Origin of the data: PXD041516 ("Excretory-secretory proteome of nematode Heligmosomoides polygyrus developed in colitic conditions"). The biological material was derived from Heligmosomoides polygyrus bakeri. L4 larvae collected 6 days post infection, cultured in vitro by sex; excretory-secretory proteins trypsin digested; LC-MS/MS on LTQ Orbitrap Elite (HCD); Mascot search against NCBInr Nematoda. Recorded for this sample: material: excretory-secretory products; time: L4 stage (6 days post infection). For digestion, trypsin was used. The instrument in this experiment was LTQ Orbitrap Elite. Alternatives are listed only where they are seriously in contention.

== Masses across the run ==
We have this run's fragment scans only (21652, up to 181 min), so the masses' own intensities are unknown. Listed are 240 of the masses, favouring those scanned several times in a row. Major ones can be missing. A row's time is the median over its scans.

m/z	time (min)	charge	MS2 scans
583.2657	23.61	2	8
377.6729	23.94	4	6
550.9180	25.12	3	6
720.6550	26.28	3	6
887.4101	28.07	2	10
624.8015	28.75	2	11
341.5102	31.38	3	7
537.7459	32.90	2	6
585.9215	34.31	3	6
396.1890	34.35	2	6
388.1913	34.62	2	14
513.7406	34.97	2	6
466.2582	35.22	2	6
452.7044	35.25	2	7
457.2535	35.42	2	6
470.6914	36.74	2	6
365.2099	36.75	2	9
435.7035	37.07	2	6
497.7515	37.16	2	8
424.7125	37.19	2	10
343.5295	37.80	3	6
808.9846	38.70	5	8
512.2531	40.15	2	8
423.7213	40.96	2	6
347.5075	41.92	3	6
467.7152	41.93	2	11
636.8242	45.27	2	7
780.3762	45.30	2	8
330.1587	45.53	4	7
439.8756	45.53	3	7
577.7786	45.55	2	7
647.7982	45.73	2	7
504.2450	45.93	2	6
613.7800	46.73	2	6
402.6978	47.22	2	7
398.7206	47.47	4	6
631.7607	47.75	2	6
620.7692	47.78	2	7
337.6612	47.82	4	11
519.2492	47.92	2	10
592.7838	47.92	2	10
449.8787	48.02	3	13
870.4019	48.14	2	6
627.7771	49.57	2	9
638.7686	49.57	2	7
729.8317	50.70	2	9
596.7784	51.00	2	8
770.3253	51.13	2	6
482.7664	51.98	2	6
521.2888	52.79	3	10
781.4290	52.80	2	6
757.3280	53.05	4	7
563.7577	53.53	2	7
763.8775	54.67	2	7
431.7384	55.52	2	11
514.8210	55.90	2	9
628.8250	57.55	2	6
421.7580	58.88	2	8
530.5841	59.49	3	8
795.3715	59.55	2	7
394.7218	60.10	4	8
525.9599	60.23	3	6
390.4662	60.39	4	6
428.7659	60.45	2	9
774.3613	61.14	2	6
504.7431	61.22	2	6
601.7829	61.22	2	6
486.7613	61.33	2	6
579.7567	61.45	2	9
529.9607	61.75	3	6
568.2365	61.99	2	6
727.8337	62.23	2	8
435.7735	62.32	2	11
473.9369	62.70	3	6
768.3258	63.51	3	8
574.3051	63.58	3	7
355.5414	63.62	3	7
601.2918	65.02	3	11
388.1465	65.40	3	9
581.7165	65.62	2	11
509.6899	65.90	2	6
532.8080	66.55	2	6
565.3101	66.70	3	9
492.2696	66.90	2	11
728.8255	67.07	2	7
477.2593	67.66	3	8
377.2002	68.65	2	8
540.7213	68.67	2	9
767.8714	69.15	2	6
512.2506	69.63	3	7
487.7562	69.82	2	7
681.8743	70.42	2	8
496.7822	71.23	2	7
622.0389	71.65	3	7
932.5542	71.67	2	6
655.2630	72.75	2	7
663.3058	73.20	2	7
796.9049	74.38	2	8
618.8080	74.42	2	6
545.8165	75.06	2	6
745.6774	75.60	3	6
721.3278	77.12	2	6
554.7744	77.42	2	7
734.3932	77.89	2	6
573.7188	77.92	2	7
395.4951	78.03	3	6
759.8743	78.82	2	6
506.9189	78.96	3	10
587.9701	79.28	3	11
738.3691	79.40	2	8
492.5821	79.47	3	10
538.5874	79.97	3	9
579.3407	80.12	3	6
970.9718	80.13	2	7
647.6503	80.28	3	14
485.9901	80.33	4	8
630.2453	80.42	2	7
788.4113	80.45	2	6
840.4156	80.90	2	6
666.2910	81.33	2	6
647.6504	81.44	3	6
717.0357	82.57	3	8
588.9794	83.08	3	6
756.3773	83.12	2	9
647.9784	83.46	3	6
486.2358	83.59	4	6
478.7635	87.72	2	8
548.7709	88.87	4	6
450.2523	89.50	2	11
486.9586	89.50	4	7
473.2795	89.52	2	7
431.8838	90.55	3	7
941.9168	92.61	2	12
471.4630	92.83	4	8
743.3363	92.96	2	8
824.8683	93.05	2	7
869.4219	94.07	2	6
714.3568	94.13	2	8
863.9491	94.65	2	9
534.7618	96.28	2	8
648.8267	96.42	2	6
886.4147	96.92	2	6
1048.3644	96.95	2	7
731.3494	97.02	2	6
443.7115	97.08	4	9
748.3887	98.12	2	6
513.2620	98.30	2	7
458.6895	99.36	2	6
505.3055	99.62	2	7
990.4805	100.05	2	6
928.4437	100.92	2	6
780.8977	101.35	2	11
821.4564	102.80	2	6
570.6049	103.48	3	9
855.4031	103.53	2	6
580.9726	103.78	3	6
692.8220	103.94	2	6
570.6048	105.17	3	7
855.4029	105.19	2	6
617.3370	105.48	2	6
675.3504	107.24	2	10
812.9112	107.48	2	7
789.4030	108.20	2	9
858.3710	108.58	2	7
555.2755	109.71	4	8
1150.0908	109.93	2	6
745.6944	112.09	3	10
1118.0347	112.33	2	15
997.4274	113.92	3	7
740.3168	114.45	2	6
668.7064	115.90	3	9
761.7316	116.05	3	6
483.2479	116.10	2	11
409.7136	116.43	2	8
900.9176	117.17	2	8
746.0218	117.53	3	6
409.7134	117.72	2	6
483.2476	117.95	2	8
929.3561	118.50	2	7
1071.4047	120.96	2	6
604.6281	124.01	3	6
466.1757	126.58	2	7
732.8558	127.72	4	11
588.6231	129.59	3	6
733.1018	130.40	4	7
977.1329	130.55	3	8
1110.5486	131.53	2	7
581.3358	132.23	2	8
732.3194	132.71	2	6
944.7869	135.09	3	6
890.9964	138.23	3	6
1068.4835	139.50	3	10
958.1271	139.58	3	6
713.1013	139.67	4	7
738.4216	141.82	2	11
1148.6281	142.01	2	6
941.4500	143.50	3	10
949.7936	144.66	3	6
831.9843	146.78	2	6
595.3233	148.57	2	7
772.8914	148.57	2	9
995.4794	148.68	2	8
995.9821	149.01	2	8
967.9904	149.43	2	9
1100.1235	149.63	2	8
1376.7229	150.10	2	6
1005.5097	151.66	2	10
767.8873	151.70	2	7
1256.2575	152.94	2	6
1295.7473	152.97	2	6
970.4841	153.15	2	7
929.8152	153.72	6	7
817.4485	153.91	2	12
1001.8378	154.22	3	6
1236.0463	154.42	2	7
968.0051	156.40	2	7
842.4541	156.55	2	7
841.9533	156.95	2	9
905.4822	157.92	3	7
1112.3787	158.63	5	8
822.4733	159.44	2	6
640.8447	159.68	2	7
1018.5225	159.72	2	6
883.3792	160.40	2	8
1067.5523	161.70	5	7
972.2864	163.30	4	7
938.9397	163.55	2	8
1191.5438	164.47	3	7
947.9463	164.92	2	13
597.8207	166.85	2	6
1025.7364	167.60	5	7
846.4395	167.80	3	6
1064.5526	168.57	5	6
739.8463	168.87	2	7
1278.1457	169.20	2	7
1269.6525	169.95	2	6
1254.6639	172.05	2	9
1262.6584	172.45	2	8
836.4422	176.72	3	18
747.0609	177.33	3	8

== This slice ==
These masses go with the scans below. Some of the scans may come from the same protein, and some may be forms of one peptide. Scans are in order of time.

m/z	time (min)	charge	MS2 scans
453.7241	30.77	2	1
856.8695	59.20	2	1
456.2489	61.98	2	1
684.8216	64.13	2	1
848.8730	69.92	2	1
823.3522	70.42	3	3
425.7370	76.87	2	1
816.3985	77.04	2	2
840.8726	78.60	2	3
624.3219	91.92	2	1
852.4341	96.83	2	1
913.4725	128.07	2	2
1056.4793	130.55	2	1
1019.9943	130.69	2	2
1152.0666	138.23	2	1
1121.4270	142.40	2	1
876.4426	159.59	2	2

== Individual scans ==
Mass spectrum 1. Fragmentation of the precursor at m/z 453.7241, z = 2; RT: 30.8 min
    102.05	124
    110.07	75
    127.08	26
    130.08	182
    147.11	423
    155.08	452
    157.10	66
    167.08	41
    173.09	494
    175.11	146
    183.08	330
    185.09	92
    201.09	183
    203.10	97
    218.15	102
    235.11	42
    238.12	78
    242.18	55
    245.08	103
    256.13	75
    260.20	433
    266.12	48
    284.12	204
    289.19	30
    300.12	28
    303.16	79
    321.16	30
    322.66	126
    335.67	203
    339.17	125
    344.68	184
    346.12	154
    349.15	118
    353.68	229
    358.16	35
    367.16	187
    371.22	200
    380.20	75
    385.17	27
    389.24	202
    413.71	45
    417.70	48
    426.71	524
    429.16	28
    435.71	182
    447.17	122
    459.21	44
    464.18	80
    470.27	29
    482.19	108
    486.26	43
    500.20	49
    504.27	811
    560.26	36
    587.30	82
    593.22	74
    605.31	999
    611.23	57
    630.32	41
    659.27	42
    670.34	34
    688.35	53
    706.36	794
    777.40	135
Sequences that fit:
1) EATTDELK: firm, 99%
Marked peaks: 605.31 y5; 504.27 y4; 706.36 y6; 173.09 a2; 260.20 y2; 147.11 y1; 183.08 b2-18; 353.68 y6(2+); 284.12 b3-18; 389.24 y3; 344.68 y6-18(2+); 201.09 b2; 130.08 y1-17; 346.12 internal TDE; 777.40 y7; 102.05 a1; 447.17 internal TTDE; 245.08 internal DE; 203.10 internal TT; 185.09 internal TT-18; 587.30 y5-18; 303.16 y5(2+); 380.20 y7-18(2+); 688.35 y6-18; 500.20 b5-18; 459.21 internal TDEL; 486.26 y4-18; 358.16 internal DEL

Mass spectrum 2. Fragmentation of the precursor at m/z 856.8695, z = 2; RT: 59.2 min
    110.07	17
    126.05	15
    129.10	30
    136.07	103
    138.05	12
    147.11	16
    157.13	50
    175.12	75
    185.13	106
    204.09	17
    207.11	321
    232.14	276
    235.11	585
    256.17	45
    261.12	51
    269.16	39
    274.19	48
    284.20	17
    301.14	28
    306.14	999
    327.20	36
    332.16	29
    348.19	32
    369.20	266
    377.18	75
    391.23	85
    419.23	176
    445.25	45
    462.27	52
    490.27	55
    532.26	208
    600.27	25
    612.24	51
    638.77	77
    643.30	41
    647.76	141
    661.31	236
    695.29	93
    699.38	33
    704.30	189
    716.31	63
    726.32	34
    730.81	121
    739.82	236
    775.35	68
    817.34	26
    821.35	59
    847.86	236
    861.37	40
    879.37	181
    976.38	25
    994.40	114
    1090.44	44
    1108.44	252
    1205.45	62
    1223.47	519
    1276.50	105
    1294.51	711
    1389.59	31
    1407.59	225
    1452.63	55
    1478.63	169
Sequences that fit:
1) AYALADNDW(diox)EYHGR: good, 90%
Marked peaks: 306.14 b3; 1294.51 y10; 235.11 b2; 1223.47 y9; 207.11 a2; 232.14 y2; 369.20 y3; 1108.44 y8; 847.86 precursor-18(2+); 661.31 y5; 739.82 y12(2+); 1407.59 y11; 532.26 y4; 704.30 y11(2+); 879.37 y6; 419.23 b4; 1478.63 y12; 647.76 y10(2+); 730.81 y12-18(2+); 994.40 y7; 1276.50 y10-18; 136.07 imm(Y); 695.29 y11-18(2+); 391.23 a4; 175.12 y1; 1205.45 y9-18; 821.35 y13(2+); 490.27 b5; 462.27 a5; 612.24 y9(2+); 256.17 internal ALA; 1090.44 y8-18; 643.30 y5-18; 348.19 internal YAL; 976.38 y7-18; 110.07 imm(H)

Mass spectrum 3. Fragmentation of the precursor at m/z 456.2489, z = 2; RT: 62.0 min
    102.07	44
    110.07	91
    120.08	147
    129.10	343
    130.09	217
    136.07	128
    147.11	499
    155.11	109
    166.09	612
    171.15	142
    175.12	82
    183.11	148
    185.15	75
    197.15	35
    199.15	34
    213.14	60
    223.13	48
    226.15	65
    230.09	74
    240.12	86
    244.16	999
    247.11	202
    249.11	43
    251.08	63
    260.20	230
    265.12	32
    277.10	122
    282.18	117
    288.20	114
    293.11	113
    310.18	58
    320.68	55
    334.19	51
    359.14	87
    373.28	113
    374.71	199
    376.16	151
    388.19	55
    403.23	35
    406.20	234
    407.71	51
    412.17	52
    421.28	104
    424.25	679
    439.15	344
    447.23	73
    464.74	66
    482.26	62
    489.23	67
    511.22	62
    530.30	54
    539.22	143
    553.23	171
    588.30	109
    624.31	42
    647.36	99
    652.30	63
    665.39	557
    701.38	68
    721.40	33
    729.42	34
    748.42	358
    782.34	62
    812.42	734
Sequences that fit:
1) VM(ox)EYLIK: good, 95%
Marked peaks: 812.42 y6; 424.25 precursor-64(2+); 665.39 y5; 147.11 y1; 748.42 y6-64; 406.20 internal EYL; 260.20 y2; 130.09 y1-17; 247.11 b2; 553.23 internal M(ox)EYL; 183.11 b2-64; 539.22 b4; 136.07 imm(Y); 373.28 y3; 588.30 b5-64; 652.30 b5; 511.22 a4; 624.31 a5

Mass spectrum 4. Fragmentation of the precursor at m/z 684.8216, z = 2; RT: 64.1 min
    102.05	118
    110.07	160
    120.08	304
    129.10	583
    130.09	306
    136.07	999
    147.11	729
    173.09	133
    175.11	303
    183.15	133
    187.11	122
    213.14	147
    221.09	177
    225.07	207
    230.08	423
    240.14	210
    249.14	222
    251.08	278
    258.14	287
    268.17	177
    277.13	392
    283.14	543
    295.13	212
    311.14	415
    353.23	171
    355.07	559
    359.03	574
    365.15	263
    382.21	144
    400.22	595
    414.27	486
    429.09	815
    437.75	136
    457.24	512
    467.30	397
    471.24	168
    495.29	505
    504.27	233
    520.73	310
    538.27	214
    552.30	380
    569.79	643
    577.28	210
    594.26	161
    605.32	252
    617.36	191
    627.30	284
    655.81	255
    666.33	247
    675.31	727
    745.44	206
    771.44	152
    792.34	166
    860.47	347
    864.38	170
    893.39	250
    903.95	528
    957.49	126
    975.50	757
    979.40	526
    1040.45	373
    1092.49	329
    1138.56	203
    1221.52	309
Sequences that fit:
1) GGDYDDKLDLEK as its M+1 isotope: firm, 99%
Marked peaks: 136.07 imm(Y); 975.50 y8; 147.11 y1; 675.31 precursor-18(2+); 569.79 y9(2+); 979.40 b9; 230.08 b3; 860.47 y7; 1092.49 b10; 1221.52 b11; 130.09 y1-17; 627.30 y10(2+); 655.81 y11(2+); 504.27 y4; 745.44 y6; 1138.56 y9; 617.36 y5; 864.38 b8; 957.49 y8-18; 102.05 imm(E)

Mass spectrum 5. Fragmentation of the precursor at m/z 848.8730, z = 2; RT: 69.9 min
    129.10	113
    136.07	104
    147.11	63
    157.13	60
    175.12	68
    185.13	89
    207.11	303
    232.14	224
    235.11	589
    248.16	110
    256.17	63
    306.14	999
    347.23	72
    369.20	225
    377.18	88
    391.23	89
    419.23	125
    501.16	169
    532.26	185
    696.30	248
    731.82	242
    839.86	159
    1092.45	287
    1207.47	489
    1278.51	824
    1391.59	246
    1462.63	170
Compared with scan 2, this peptide measures about 15.99 Da lighter. Recurring here: scan 2's b2, b3, b4, y1, y2, y3 and y4. Moved by the same mass, divided by the ion's charge: that scan's y8 to 1092.45, y9 to 1207.47, y10 to 1278.51, y11 to 1391.59, y11(2+) to 696.30.
Sequences that fit:
1) AYALADNDW(ox)EYHGR: fair, 70%
Marked peaks: 306.14 b3; 1278.51 y10; 235.11 b2; 1207.47 y9; 207.11 a2; 1092.45 y8; 696.30 y11(2+); 1391.59 y11; 731.82 y12(2+); 369.20 y3; 232.14 y2; 532.26 y4; 1462.63 y12; 839.86 precursor-18(2+); 419.23 b4; 136.07 imm(Y); 185.13 internal AL; 391.23 a4; 175.12 y1; 256.17 internal ALA; 157.13 internal AL-28

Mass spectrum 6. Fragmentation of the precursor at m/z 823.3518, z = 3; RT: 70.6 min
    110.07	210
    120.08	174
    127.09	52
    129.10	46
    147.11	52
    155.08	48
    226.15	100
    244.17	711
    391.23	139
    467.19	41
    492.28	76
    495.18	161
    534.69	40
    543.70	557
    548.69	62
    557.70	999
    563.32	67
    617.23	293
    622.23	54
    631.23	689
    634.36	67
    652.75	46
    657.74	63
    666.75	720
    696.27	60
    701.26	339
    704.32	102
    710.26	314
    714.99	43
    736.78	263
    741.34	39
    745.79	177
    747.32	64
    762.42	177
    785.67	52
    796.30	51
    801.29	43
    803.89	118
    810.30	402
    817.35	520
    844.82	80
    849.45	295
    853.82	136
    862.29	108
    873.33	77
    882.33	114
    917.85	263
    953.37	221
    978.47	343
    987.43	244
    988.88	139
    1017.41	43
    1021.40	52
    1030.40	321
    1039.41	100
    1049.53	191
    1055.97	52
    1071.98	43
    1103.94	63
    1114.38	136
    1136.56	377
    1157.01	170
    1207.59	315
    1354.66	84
Sequences that fit:
1) (ac)-ADEHHDDDHFASAESGAAATFPK: firm, 99%
Marked peaks: 557.70 b9(2+); 666.75 b11(2+); 244.17 y2; 631.23 b10(2+); 817.35 precursor-18(3+); 810.30 b14(2+); 1136.56 y12; 701.26 b12-18(2+); 1030.40 b20-18(2+); 1207.59 y13; 710.26 b12(2+); 849.45 y9; 917.85 b17(2+); 736.78 b13-18(2+); 987.43 y19(2+); 953.37 b18(2+); 110.07 imm(H); 1049.53 y11; 762.42 y8; 120.08 imm(F); 495.18 b4; 391.23 y3; 853.82 b15(2+); 1114.38 b9; 882.33 b16(2+); 862.29 b7; 1039.41 b20(2+); 1354.66 y14; 844.82 b15-18(2+); 873.33 b16-18(2+); 492.28 y4; 634.36 y6; 563.32 y5; 747.32 y21(3+); 657.74 b11-18(2+); 1103.94 b21-18(2+); 548.69 b9-18(2+); 622.23 b10-18(2+); 785.67 y22(3+); 147.11 y1; 1055.97 y20(2+); 129.10 y1-18; 801.29 b14-18(2+); 467.19 a4

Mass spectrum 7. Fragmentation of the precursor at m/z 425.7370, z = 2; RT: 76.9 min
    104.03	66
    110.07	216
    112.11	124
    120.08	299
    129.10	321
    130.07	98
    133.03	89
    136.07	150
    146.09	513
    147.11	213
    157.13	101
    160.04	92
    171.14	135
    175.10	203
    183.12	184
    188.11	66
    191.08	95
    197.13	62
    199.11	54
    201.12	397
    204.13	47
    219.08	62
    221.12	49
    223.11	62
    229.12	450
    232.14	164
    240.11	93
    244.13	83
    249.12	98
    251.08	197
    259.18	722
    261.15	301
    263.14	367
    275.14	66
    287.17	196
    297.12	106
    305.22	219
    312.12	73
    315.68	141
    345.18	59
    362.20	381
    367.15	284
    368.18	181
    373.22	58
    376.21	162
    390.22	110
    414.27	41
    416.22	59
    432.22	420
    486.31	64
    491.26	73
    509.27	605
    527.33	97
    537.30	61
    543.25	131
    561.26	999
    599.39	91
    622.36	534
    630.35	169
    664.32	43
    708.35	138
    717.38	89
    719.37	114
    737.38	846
Sequences that fit:
1) LDIFTNK: firm, 99%
Marked peaks: 737.38 y6; 509.27 y4; 622.36 y5; 229.12 b2; 201.12 a2; 362.20 y3; 129.10 y1-18; 261.15 y2; 120.08 imm(F); 147.11 y1; 719.37 y6-18; 244.13 y2-17; 491.26 y4-18; 345.18 y3-17

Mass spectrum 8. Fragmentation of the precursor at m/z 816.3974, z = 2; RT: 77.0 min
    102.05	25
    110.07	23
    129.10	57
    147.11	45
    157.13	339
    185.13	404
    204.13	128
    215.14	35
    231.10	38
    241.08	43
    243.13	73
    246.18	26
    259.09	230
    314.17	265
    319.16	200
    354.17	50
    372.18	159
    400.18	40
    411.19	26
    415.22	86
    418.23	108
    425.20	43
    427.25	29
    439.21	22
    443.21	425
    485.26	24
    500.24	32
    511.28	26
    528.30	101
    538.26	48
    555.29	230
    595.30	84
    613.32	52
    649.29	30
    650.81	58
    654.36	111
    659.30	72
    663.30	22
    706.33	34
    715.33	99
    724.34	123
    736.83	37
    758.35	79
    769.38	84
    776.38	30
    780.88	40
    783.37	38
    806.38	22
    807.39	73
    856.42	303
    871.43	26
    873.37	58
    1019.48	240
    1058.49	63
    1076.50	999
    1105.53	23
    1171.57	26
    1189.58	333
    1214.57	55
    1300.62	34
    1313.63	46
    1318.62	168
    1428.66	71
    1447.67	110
Sequences that fit:
1) ALEELGYSDVHVDGK: firm, 99%
Marked peaks: 1076.50 y10; 443.21 b4; 185.13 b2; 157.13 a2; 1189.58 y11; 856.42 y8; 314.17 b3; 1019.48 y9; 259.09 internal EE; 555.29 y5; 319.16 y3; 1318.62 y12; 372.18 internal LEE; 204.13 y2; 724.34 y13(2+); 654.36 y6; 1447.67 y13; 418.23 y4; 715.33 y13-18(2+); 415.22 a4; 769.38 y7; 595.30 y11(2+); 243.13 internal LE; 807.39 precursor-18(2+); 1428.66 b13; 1058.49 y10-18; 650.81 y12-18(2+); 1214.57 b11; 613.32 b6; 354.17 internal LEE-18; 538.26 y5-17; 1313.63 b12; 147.11 y1; 241.08 internal EE-18; 425.20 b4-18; 780.88 y14(2+); 231.10 internal EE-28; 215.14 internal LE-28; 1300.62 y12-18; 776.38 b7; 1171.57 y11-18; 102.05 imm(E); 485.26 internal LEEL; 110.07 imm(H)

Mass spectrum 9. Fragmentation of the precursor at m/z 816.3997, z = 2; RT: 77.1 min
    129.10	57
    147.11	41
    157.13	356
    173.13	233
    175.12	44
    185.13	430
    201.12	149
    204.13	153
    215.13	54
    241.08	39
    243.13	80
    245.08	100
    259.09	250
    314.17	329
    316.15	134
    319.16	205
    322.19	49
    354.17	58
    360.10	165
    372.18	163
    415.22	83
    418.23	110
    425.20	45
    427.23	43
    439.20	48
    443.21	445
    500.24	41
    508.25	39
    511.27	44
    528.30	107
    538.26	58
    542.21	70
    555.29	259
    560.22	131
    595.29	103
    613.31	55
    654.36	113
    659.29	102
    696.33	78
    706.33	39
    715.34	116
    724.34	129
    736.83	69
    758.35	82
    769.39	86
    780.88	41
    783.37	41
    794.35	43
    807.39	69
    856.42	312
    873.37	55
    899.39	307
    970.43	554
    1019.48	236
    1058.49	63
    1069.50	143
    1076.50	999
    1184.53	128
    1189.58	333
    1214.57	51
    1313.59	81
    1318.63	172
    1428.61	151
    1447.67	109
Same precursor as scan 8 and at about the same time. The peaks in common include scan 8's y9, y10, y11, y11(2+), y12, y13, y13(2+) and y14(2+).
Sequences that fit:
1) ALEELGYSDVHVDGK: firm, 99%
Marked peaks: 1076.50 y10; 443.21 b4; 185.13 b2; 157.13 a2; 1189.58 y11; 314.17 b3; 856.42 y8; 555.29 y5; 259.09 internal EE; 1019.48 y9; 319.16 y3; 1318.63 y12; 372.18 internal LEE; 204.13 y2; 724.34 y13(2+); 715.34 y13-18(2+); 654.36 y6; 418.23 y4; 1447.67 y13; 595.29 y11(2+); 769.39 y7; 415.22 a4; 243.13 internal LE; 807.39 precursor-18(2+); 1058.49 y10-18; 354.17 internal LEE-18; 538.26 y5-17; 129.10 y1-18; 613.31 b6; 1214.57 b11; 425.20 b4-18; 780.88 y14(2+); 147.11 y1; 241.08 internal EE-18

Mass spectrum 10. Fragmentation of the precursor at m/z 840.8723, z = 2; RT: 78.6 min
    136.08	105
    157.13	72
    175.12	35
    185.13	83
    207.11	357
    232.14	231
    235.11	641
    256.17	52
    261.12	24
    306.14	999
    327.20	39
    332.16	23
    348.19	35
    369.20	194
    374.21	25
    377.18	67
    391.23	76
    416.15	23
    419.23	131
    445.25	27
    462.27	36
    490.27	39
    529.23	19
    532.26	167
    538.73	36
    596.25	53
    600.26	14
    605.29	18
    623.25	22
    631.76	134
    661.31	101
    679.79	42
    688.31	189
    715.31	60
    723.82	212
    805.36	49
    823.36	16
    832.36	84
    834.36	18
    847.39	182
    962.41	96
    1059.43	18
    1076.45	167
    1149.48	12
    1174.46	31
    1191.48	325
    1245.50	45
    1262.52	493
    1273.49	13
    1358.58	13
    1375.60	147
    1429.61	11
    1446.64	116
Against scan 2, this peptide measures about 31.99 Da lighter. Shared peaks include scan 2's b3, b4, b5, y1, y2, y3, y4 and y5. Shifted by that mass, divided by the ion's charge: scan 2's y6 to 847.39, y7 to 962.41, y8 to 1076.45, y9 to 1191.48, y9(2+) to 596.25.
Sequences that fit:
1) AYALADNDWEYHGR: firm, 99%
Marked peaks: 306.14 b3; 235.11 b2; 1262.52 y10; 207.11 a2; 1191.48 y9; 232.14 y2; 723.82 y12(2+); 369.20 y3; 688.31 y11(2+); 847.39 y6; 532.26 y4; 1076.45 y8; 1375.60 y11; 631.76 y10(2+); 419.23 b4; 1446.64 y12; 136.08 imm(Y); 661.31 y5; 962.41 y7; 832.36 precursor-17(2+); 185.13 internal AL; 391.23 a4; 157.13 internal AL-28; 715.31 y12-17(2+); 596.25 y9(2+); 256.17 internal ALA; 805.36 y13(2+); 1245.50 y10-17; 679.79 y11-17(2+); 490.27 b5; 538.73 y8(2+); 462.27 a5; 175.12 y1; 348.19 internal YAL; 1174.46 y9-17; 623.25 y10-17(2+); 834.36 b8; 1059.43 y8-17; 605.29 b6; 1358.58 y11-17; 1149.48 b10; 1429.61 y12-17

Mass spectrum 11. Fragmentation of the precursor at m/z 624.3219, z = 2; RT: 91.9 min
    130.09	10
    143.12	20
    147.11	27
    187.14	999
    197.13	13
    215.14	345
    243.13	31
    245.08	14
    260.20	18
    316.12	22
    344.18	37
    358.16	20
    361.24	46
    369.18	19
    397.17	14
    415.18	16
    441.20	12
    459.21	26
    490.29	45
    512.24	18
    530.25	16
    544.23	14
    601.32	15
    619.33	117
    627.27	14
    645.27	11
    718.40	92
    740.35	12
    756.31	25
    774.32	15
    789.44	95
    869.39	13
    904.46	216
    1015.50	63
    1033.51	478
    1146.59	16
Sequences that fit:
1) TLEDAVEETIK: firm, 99%
Marked peaks: 187.14 a2; 1033.51 y9; 215.14 b2; 904.46 y8; 619.33 y5; 789.44 y7; 718.40 y6; 1015.50 y9-18; 361.24 y3; 490.29 y4; 344.18 b3; 243.13 internal LE; 147.11 y1; 459.21 b4; 358.16 internal LED; 260.20 y2; 512.24 b5-18; 530.25 b5; 415.18 internal EDAV; 1146.59 y10; 601.32 y5-18; 245.08 internal ED; 869.39 b8-18; 197.13 b2-18; 441.20 b4-18; 740.35 b7-18; 130.09 y1-17

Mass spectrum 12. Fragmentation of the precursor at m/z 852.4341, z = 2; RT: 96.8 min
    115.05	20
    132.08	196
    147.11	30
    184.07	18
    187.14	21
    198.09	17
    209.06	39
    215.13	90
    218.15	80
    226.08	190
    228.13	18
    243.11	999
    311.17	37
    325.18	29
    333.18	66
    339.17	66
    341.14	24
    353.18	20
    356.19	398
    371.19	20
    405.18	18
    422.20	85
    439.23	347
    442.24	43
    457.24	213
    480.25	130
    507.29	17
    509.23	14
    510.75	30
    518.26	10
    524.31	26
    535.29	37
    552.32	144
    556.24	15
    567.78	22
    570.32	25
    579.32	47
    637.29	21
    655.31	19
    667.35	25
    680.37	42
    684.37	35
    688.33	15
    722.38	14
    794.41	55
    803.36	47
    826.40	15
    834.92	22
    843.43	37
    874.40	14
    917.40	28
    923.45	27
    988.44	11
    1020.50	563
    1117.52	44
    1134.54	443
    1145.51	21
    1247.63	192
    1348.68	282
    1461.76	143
Sequences that fit:
1) NQLTINPENTVFDAK: firm, 99%
Marked peaks: 243.11 b2; 1020.50 y9; 1134.54 y10; 356.19 b3; 439.23 b4-18; 1348.68 y12; 457.24 b4; 1247.63 y11; 226.08 b2-17; 552.32 b5-18; 1461.76 y13; 480.25 y4; 218.15 y2; 339.17 b3-17; 333.18 y3; 794.41 y7; 579.32 y5; 1117.52 y10-17; 680.37 y6; 843.43 precursor-18(2+); 684.37 b6; 147.11 y1; 510.75 y9(2+); 923.45 y8; 570.32 b5; 667.35 b6-17; 341.14 internal NPE; 567.78 y10(2+); 228.13 internal IN; 688.33 internal PENTVF; 722.38 y13-18(2+)

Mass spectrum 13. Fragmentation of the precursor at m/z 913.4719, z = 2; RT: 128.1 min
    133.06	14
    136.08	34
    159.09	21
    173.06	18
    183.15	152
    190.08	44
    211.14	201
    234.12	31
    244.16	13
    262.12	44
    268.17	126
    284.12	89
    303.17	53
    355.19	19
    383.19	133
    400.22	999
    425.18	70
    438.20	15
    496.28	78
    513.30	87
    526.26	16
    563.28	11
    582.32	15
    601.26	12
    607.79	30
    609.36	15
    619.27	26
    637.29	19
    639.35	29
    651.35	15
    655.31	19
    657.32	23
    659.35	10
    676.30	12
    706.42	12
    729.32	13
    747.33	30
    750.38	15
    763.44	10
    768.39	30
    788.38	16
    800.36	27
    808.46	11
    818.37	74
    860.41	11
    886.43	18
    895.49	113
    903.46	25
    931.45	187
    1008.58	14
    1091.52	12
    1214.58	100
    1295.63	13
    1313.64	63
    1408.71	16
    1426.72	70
Sequences that fit:
1) YEGPTAGAALPADVLPLGN: firm, 99%
Marked peaks: 400.22 y4; 211.14 internal LP; 931.45 b10; 183.15 internal LP-28; 383.19 y4-17; 268.17 internal PLG; 895.49 y9; 1214.58 b13; 284.12 internal EGP; 513.30 y5; 496.28 y5-17; 818.37 b9; 1426.72 b15; 1313.64 b14; 303.17 y3; 190.08 y2; 136.08 imm(Y); 747.33 b8; 800.36 b9-18; 619.27 b6; 903.46 a10; 1408.71 b15-18; 133.06 y1; 1008.58 y10; 1295.63 b14-18; 729.32 b8-18; 601.26 b6-18; 676.30 b7

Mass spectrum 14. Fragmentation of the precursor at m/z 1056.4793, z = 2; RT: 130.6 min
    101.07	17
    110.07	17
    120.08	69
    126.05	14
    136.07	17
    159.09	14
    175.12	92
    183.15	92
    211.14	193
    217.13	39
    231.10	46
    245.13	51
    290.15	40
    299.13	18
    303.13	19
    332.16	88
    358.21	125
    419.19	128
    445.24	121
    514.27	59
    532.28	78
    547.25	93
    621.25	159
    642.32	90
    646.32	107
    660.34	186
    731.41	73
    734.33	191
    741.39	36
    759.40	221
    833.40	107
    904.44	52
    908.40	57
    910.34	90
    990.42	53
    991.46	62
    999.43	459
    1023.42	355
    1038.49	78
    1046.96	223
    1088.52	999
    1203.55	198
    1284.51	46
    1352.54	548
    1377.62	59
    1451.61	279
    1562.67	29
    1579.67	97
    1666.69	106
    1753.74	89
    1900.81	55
Sequences that fit:
1) LPFSSQVC(mmts)DPSAVLSDEDR as its M+1 isotope: firm, 99%
Marked peaks: 1088.52 y10; 1352.54 y12; 999.43 y18(2+); 1023.42 b9; 1451.61 y13; 1046.96 precursor-18(2+); 759.40 b7; 1203.55 y11; 211.14 b2; 734.33 y6; 660.34 b6; 621.25 y5; 419.19 y3; 358.21 b3; 445.24 b4; 833.40 y7; 646.32 internal PFSSQV; 1666.69 y15; 1579.67 y14; 547.25 internal PFSSQ; 183.15 a2; 175.12 y1; 642.32 b6-18; 1753.74 y16; 332.16 internal PFS; 532.28 b5; 731.41 a7; 120.08 imm(F); 991.46 y9; 1377.62 b13; 514.27 b5-18; 908.40 b8; 1900.81 y17; 990.42 y18-18(2+); 904.44 y8; 245.13 internal PF; 290.15 y2; 217.13 internal PF-28; 741.39 b7-18; 303.13 internal SSQ; 101.07 imm(Q)

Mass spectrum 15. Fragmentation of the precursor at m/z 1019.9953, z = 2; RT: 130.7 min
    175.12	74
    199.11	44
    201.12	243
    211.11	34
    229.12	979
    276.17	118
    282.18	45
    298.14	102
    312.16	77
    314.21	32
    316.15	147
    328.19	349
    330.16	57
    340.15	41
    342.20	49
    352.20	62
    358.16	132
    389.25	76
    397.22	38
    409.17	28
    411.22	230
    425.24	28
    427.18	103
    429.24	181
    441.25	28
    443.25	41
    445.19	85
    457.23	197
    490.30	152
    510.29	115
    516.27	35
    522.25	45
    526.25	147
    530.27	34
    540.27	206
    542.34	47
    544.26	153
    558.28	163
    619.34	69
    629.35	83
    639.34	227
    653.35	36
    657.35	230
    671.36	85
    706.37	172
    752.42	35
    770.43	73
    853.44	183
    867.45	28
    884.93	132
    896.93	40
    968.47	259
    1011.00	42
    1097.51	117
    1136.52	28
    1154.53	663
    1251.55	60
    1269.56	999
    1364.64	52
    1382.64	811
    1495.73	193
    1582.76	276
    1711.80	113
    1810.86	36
Sequences that fit:
1) VEVESLLDGEDFSETLTR: firm, 99%
Marked peaks: 1269.56 y11; 229.12 b2; 1382.64 y12; 1154.53 y10; 328.19 b3; 1582.76 y14; 968.47 y8; 201.12 a2; 657.35 b6; 639.34 b6-18; 457.23 b4; 1495.73 y13; 853.44 y7; 429.24 a4; 706.37 y6; 544.26 b5; 490.30 y4; 316.15 internal VES; 526.25 b5-18; 358.16 internal EVE; 276.17 y2; 1097.51 y9; 1711.80 y15; 298.14 internal VES-18; 445.19 internal EVES; 629.35 a6; 389.25 y3; 175.12 y1; 770.43 b7; 619.34 y5; 1251.55 y11-18; 1364.64 y12-18; 342.20 internal LLD; 1011.00 precursor-18(2+); 340.15 internal EVE-18; 896.93 y16-18(2+); 1810.86 y16; 516.27 a5; 752.42 b7-18; 211.11 b2-18; 867.45 b8-18; 1136.52 y10-18

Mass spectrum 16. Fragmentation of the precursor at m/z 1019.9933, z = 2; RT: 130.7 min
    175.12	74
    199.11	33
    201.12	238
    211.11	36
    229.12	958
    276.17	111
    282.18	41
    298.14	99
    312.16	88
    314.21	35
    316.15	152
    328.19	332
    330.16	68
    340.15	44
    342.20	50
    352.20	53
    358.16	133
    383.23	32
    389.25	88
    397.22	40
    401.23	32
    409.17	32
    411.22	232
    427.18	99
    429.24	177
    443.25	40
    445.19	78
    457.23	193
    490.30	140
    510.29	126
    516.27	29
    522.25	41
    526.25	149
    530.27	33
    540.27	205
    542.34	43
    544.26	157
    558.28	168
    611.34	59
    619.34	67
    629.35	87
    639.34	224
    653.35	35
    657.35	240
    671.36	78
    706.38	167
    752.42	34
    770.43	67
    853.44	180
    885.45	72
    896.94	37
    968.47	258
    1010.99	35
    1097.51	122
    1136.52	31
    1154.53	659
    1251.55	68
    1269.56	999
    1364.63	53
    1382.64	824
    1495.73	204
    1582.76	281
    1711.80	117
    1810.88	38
Same precursor as scan 15 and at about the same time. The peaks in common include scan 15's y9, y10, y11, y12, y13, y14, y15 and y16.
Sequences that fit:
1) VEVESLLDGEDFSETLTR: firm, 99%
Marked peaks: 1269.56 y11; 229.12 b2; 1382.64 y12; 1154.53 y10; 328.19 b3; 1582.76 y14; 968.47 y8; 657.35 b6; 201.12 a2; 639.34 b6-18; 1495.73 y13; 457.23 b4; 853.44 y7; 429.24 a4; 706.38 y6; 544.26 b5; 316.15 internal VES; 526.25 b5-18; 490.30 y4; 358.16 internal EVE; 1097.51 y9; 1711.80 y15; 276.17 y2; 298.14 internal VES-18; 389.25 y3; 629.35 a6; 445.19 internal EVES; 175.12 y1; 1251.55 y11-18; 770.43 b7; 619.34 y5; 1364.63 y12-18; 342.20 internal LLD; 340.15 internal EVE-18; 443.25 internal ESLL; 1810.88 y16; 896.94 y16-18(2+); 211.11 b2-18; 1010.99 precursor-18(2+); 314.21 internal SLL; 752.42 b7-18; 1136.52 y10-18; 516.27 a5

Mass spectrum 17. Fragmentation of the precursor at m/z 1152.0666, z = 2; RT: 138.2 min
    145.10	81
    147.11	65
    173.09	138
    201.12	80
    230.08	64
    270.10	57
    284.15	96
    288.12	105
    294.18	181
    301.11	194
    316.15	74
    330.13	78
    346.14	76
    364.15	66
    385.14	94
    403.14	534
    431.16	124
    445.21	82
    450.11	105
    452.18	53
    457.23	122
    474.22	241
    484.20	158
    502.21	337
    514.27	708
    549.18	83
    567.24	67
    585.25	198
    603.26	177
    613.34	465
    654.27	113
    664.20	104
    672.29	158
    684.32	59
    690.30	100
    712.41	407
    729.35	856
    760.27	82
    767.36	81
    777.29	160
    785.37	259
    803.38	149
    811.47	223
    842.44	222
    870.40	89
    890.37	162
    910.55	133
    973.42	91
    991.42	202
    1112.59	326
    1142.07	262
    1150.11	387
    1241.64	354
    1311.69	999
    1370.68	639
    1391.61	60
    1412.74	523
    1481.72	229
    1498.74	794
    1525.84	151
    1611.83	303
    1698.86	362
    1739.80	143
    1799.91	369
Sequences that fit:
1) DNAC(mmts)VDLLTPATTVLPQQDNK as its M+1 isotope: good, 90%
Marked peaks: 1311.69 y12; 729.35 y6; 1412.74 y13; 842.44 y7; 991.42 b9; 301.11 b3; 890.37 b8; 777.29 b7; 1525.84 y14; 450.11 b4; 664.20 b6; 973.42 b9-18; 549.18 b5; 760.27 b7-17; 147.11 y1; 230.08 b2

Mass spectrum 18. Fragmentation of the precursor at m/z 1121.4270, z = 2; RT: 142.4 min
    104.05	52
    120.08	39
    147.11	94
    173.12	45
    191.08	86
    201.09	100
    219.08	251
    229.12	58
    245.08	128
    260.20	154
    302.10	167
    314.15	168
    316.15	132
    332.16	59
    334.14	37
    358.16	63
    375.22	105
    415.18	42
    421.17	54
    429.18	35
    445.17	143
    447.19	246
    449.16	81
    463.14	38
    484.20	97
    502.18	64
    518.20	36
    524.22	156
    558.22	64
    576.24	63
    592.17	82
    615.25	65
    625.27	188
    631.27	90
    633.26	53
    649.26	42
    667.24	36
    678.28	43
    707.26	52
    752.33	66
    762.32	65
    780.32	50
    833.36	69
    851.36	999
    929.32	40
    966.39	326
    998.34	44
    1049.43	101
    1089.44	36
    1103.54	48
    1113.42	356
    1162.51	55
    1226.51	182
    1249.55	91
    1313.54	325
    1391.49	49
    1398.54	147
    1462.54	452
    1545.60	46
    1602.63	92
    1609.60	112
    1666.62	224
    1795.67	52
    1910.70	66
Sequences that fit:
1) MSIDEGFC(mmts)SLM(ox)DPETC(mmts)DLK: firm, 99%
Marked peaks: 851.36 y7; 1462.54 y12; 1113.42 y9; 966.39 y8; 1313.54 y11; 219.08 b2; 447.19 b4; 1666.62 y14; 625.27 y5; 1226.51 y10; 314.15 b3-18; 302.10 internal DEG; 524.22 y4; 260.20 y2; 1398.54 y12-64; 316.15 internal SID; 245.08 internal DE; 1609.60 y13; 375.22 y3; 1049.43 y9-64; 147.11 y1; 1602.63 y14-64; 1249.55 y11-64; 191.08 a2; 592.17 internal PETC(mmts)D; 449.16 internal DEGF; 833.36 y7-18; 1910.70 y16; 752.33 a7; 762.32 b7-18; 615.25 b6-18; 558.22 b5-18; 576.24 b5; 358.16 internal IDE; 229.12 internal ID; 1162.51 y10-64; 633.26 b6; 104.05 imm(M); 1795.67 y15; 780.32 b7; 1391.49 b12; 1545.60 y13-64; 998.34 b9-18; 415.18 internal IDEG; 929.32 b8; 334.14 internal EGF; 429.18 b4-18

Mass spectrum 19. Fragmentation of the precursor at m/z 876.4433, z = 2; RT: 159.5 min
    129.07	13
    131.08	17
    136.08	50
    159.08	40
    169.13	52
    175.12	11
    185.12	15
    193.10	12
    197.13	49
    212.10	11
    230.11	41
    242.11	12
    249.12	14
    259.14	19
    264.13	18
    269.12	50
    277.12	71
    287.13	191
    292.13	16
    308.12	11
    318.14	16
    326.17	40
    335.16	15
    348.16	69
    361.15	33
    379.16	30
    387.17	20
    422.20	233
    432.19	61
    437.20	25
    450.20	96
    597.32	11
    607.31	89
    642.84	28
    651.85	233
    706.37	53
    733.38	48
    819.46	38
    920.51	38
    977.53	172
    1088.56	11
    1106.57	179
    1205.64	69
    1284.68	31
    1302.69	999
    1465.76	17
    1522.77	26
Sequences that fit:
1) SAAGYPVEGTLVGLLC(mmts)R: firm, 99%
Marked peaks: 1302.69 y12; 651.85 y12(2+); 422.20 a5; 287.13 b4; 1106.57 y10; 977.53 y9; 450.20 b5; 607.31 y5; 1205.64 y11; 432.19 b5-18; 706.37 y6; 169.13 internal PV-28; 269.12 b4-18; 136.08 imm(Y); 197.13 internal PV; 733.38 y13(2+); 230.11 b3; 159.08 b2; 326.17 internal PVE; 920.51 y8; 819.46 y7; 1284.68 y12-18; 642.84 y12-18(2+); 1522.77 y14; 437.20 y3; 259.14 a4; 1465.76 y13; 131.08 a2; 318.14 internal GYP; 292.13 internal AGY; 1088.56 y10-18; 212.10 b3-18; 597.32 internal PVEGTL; 175.12 y1

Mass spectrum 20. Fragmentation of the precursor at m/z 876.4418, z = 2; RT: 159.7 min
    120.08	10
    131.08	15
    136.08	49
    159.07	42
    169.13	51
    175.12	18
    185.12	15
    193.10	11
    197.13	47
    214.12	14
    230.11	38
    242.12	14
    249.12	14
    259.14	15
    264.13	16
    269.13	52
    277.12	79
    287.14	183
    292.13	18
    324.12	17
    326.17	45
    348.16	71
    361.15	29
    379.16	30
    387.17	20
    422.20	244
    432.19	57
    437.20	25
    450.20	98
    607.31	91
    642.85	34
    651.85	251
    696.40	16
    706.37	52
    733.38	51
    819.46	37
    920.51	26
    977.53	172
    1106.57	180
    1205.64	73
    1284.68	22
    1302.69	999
Same precursor as scan 19 and at about the same time. The peaks in common include that scan's y7, y8, y9, y10, y11, y12, y12(2+) and y13(2+).
Sequences that fit:
1) SAAGYPVEGTLVGLLC(mmts)R: firm, 99%
Marked peaks: 1302.69 y12; 651.85 y12(2+); 422.20 a5; 287.14 b4; 1106.57 y10; 977.53 y9; 450.20 b5; 607.31 y5; 1205.64 y11; 432.19 b5-18; 269.13 b4-18; 706.37 y6; 733.38 y13(2+); 169.13 internal PV-28; 136.08 imm(Y); 197.13 internal PV; 326.17 internal PVE; 159.07 b2; 230.11 b3; 819.46 y7; 642.85 y12-18(2+); 920.51 y8; 437.20 y3; 1284.68 y12-18; 292.13 internal AGY; 175.12 y1; 324.12 y2; 131.08 a2; 259.14 a4

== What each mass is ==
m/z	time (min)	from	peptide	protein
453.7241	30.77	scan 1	EATTDELK	Heat shock protein 70 (A0A183FJF4)
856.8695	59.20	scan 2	AYALADNDW(diox)EYHGR	Sushi domain-containing protein (A0A183FDQ8)
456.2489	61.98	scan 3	VM(ox)EYLIK	Heat shock protein 70 (A0A183FJF4)
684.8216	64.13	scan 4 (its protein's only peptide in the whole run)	GGDYDDKLDLEK as its M+1 isotope	Rib_recp_KP_reg domain-containing protein (A0A3P8DWP2) (rests on one peptide)
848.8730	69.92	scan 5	AYALADNDW(ox)EYHGR (uncertain)	Sushi domain-containing protein (A0A183FDQ8), if the peptide is right
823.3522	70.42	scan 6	(ac)-ADEHHDDDHFASAESGAAATFPK	Eukaryotic translation initiation factor 5A (A0A183FUA7)
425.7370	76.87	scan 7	LDIFTNK	Eukaryotic translation initiation factor 5A (A0A183FUA7)
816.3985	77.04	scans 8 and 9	ALEELGYSDVHVDGK	Sushi domain-containing protein (A0A183FDQ8)
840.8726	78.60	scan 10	AYALADNDWEYHGR	Sushi domain-containing protein (A0A183FDQ8)
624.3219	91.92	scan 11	TLEDAVEETIK	Heat shock protein 70 (A0A183FJF4)
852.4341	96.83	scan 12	NQLTINPENTVFDAK	Heat shock protein 70 (A0A183FJF4)
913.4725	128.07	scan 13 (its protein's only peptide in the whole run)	YEGPTAGAALPADVLPLGN	Venom allergen/ancylostoma secreted protein-like 1 isoform 1 (G4XWW3) (rests on one peptide)
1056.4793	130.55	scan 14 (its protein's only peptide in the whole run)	LPFSSQVC(mmts)DPSAVLSDEDR as its M+1 isotope	NTR domain-containing protein (A0A183G9Z4) (rests on one peptide)
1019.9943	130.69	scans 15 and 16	VEVESLLDGEDFSETLTR	Heat shock protein 70 (A0A183FJF4)
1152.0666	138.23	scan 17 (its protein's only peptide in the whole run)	DNAC(mmts)VDLLTPATTVLPQQDNK as its M+1 isotope	EB domain-containing protein (A0A183FU64) (rests on one peptide)
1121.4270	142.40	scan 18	MSIDEGFC(mmts)SLM(ox)DPETC(mmts)DLK	Eukaryotic translation initiation factor 5A (A0A183FUA7)
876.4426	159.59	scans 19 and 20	SAAGYPVEGTLVGLLC(mmts)R	Sushi domain-containing protein (A0A183FDQ8)

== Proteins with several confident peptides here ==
- Scans 1, 3, 11, 12, 15 and 16: 5 peptides of Heat shock protein 70 (HPBE_LOCUS7142, A0A183FJF4). These scans cover residues 112-126, 291-297, 336-353, 622-632 and 639-646 of its 711 residues.
- Scans 2, 8, 9, 10, 19 and 20: 3 peptides of Sushi domain-containing protein (HPBE_LOCUS4419, A0A183FDQ8). These scans cover residues 18-31, 113-127 and 188-204 of its 421 residues. Scan 5 may belong here too.
- Scans 6, 7 and 18: 3 peptides of Eukaryotic translation initiation factor 5A (HPBE_LOCUS11751, A0A183FUA7). These scans cover residues 2-24, 65-71 and 96-114 of its 156 residues.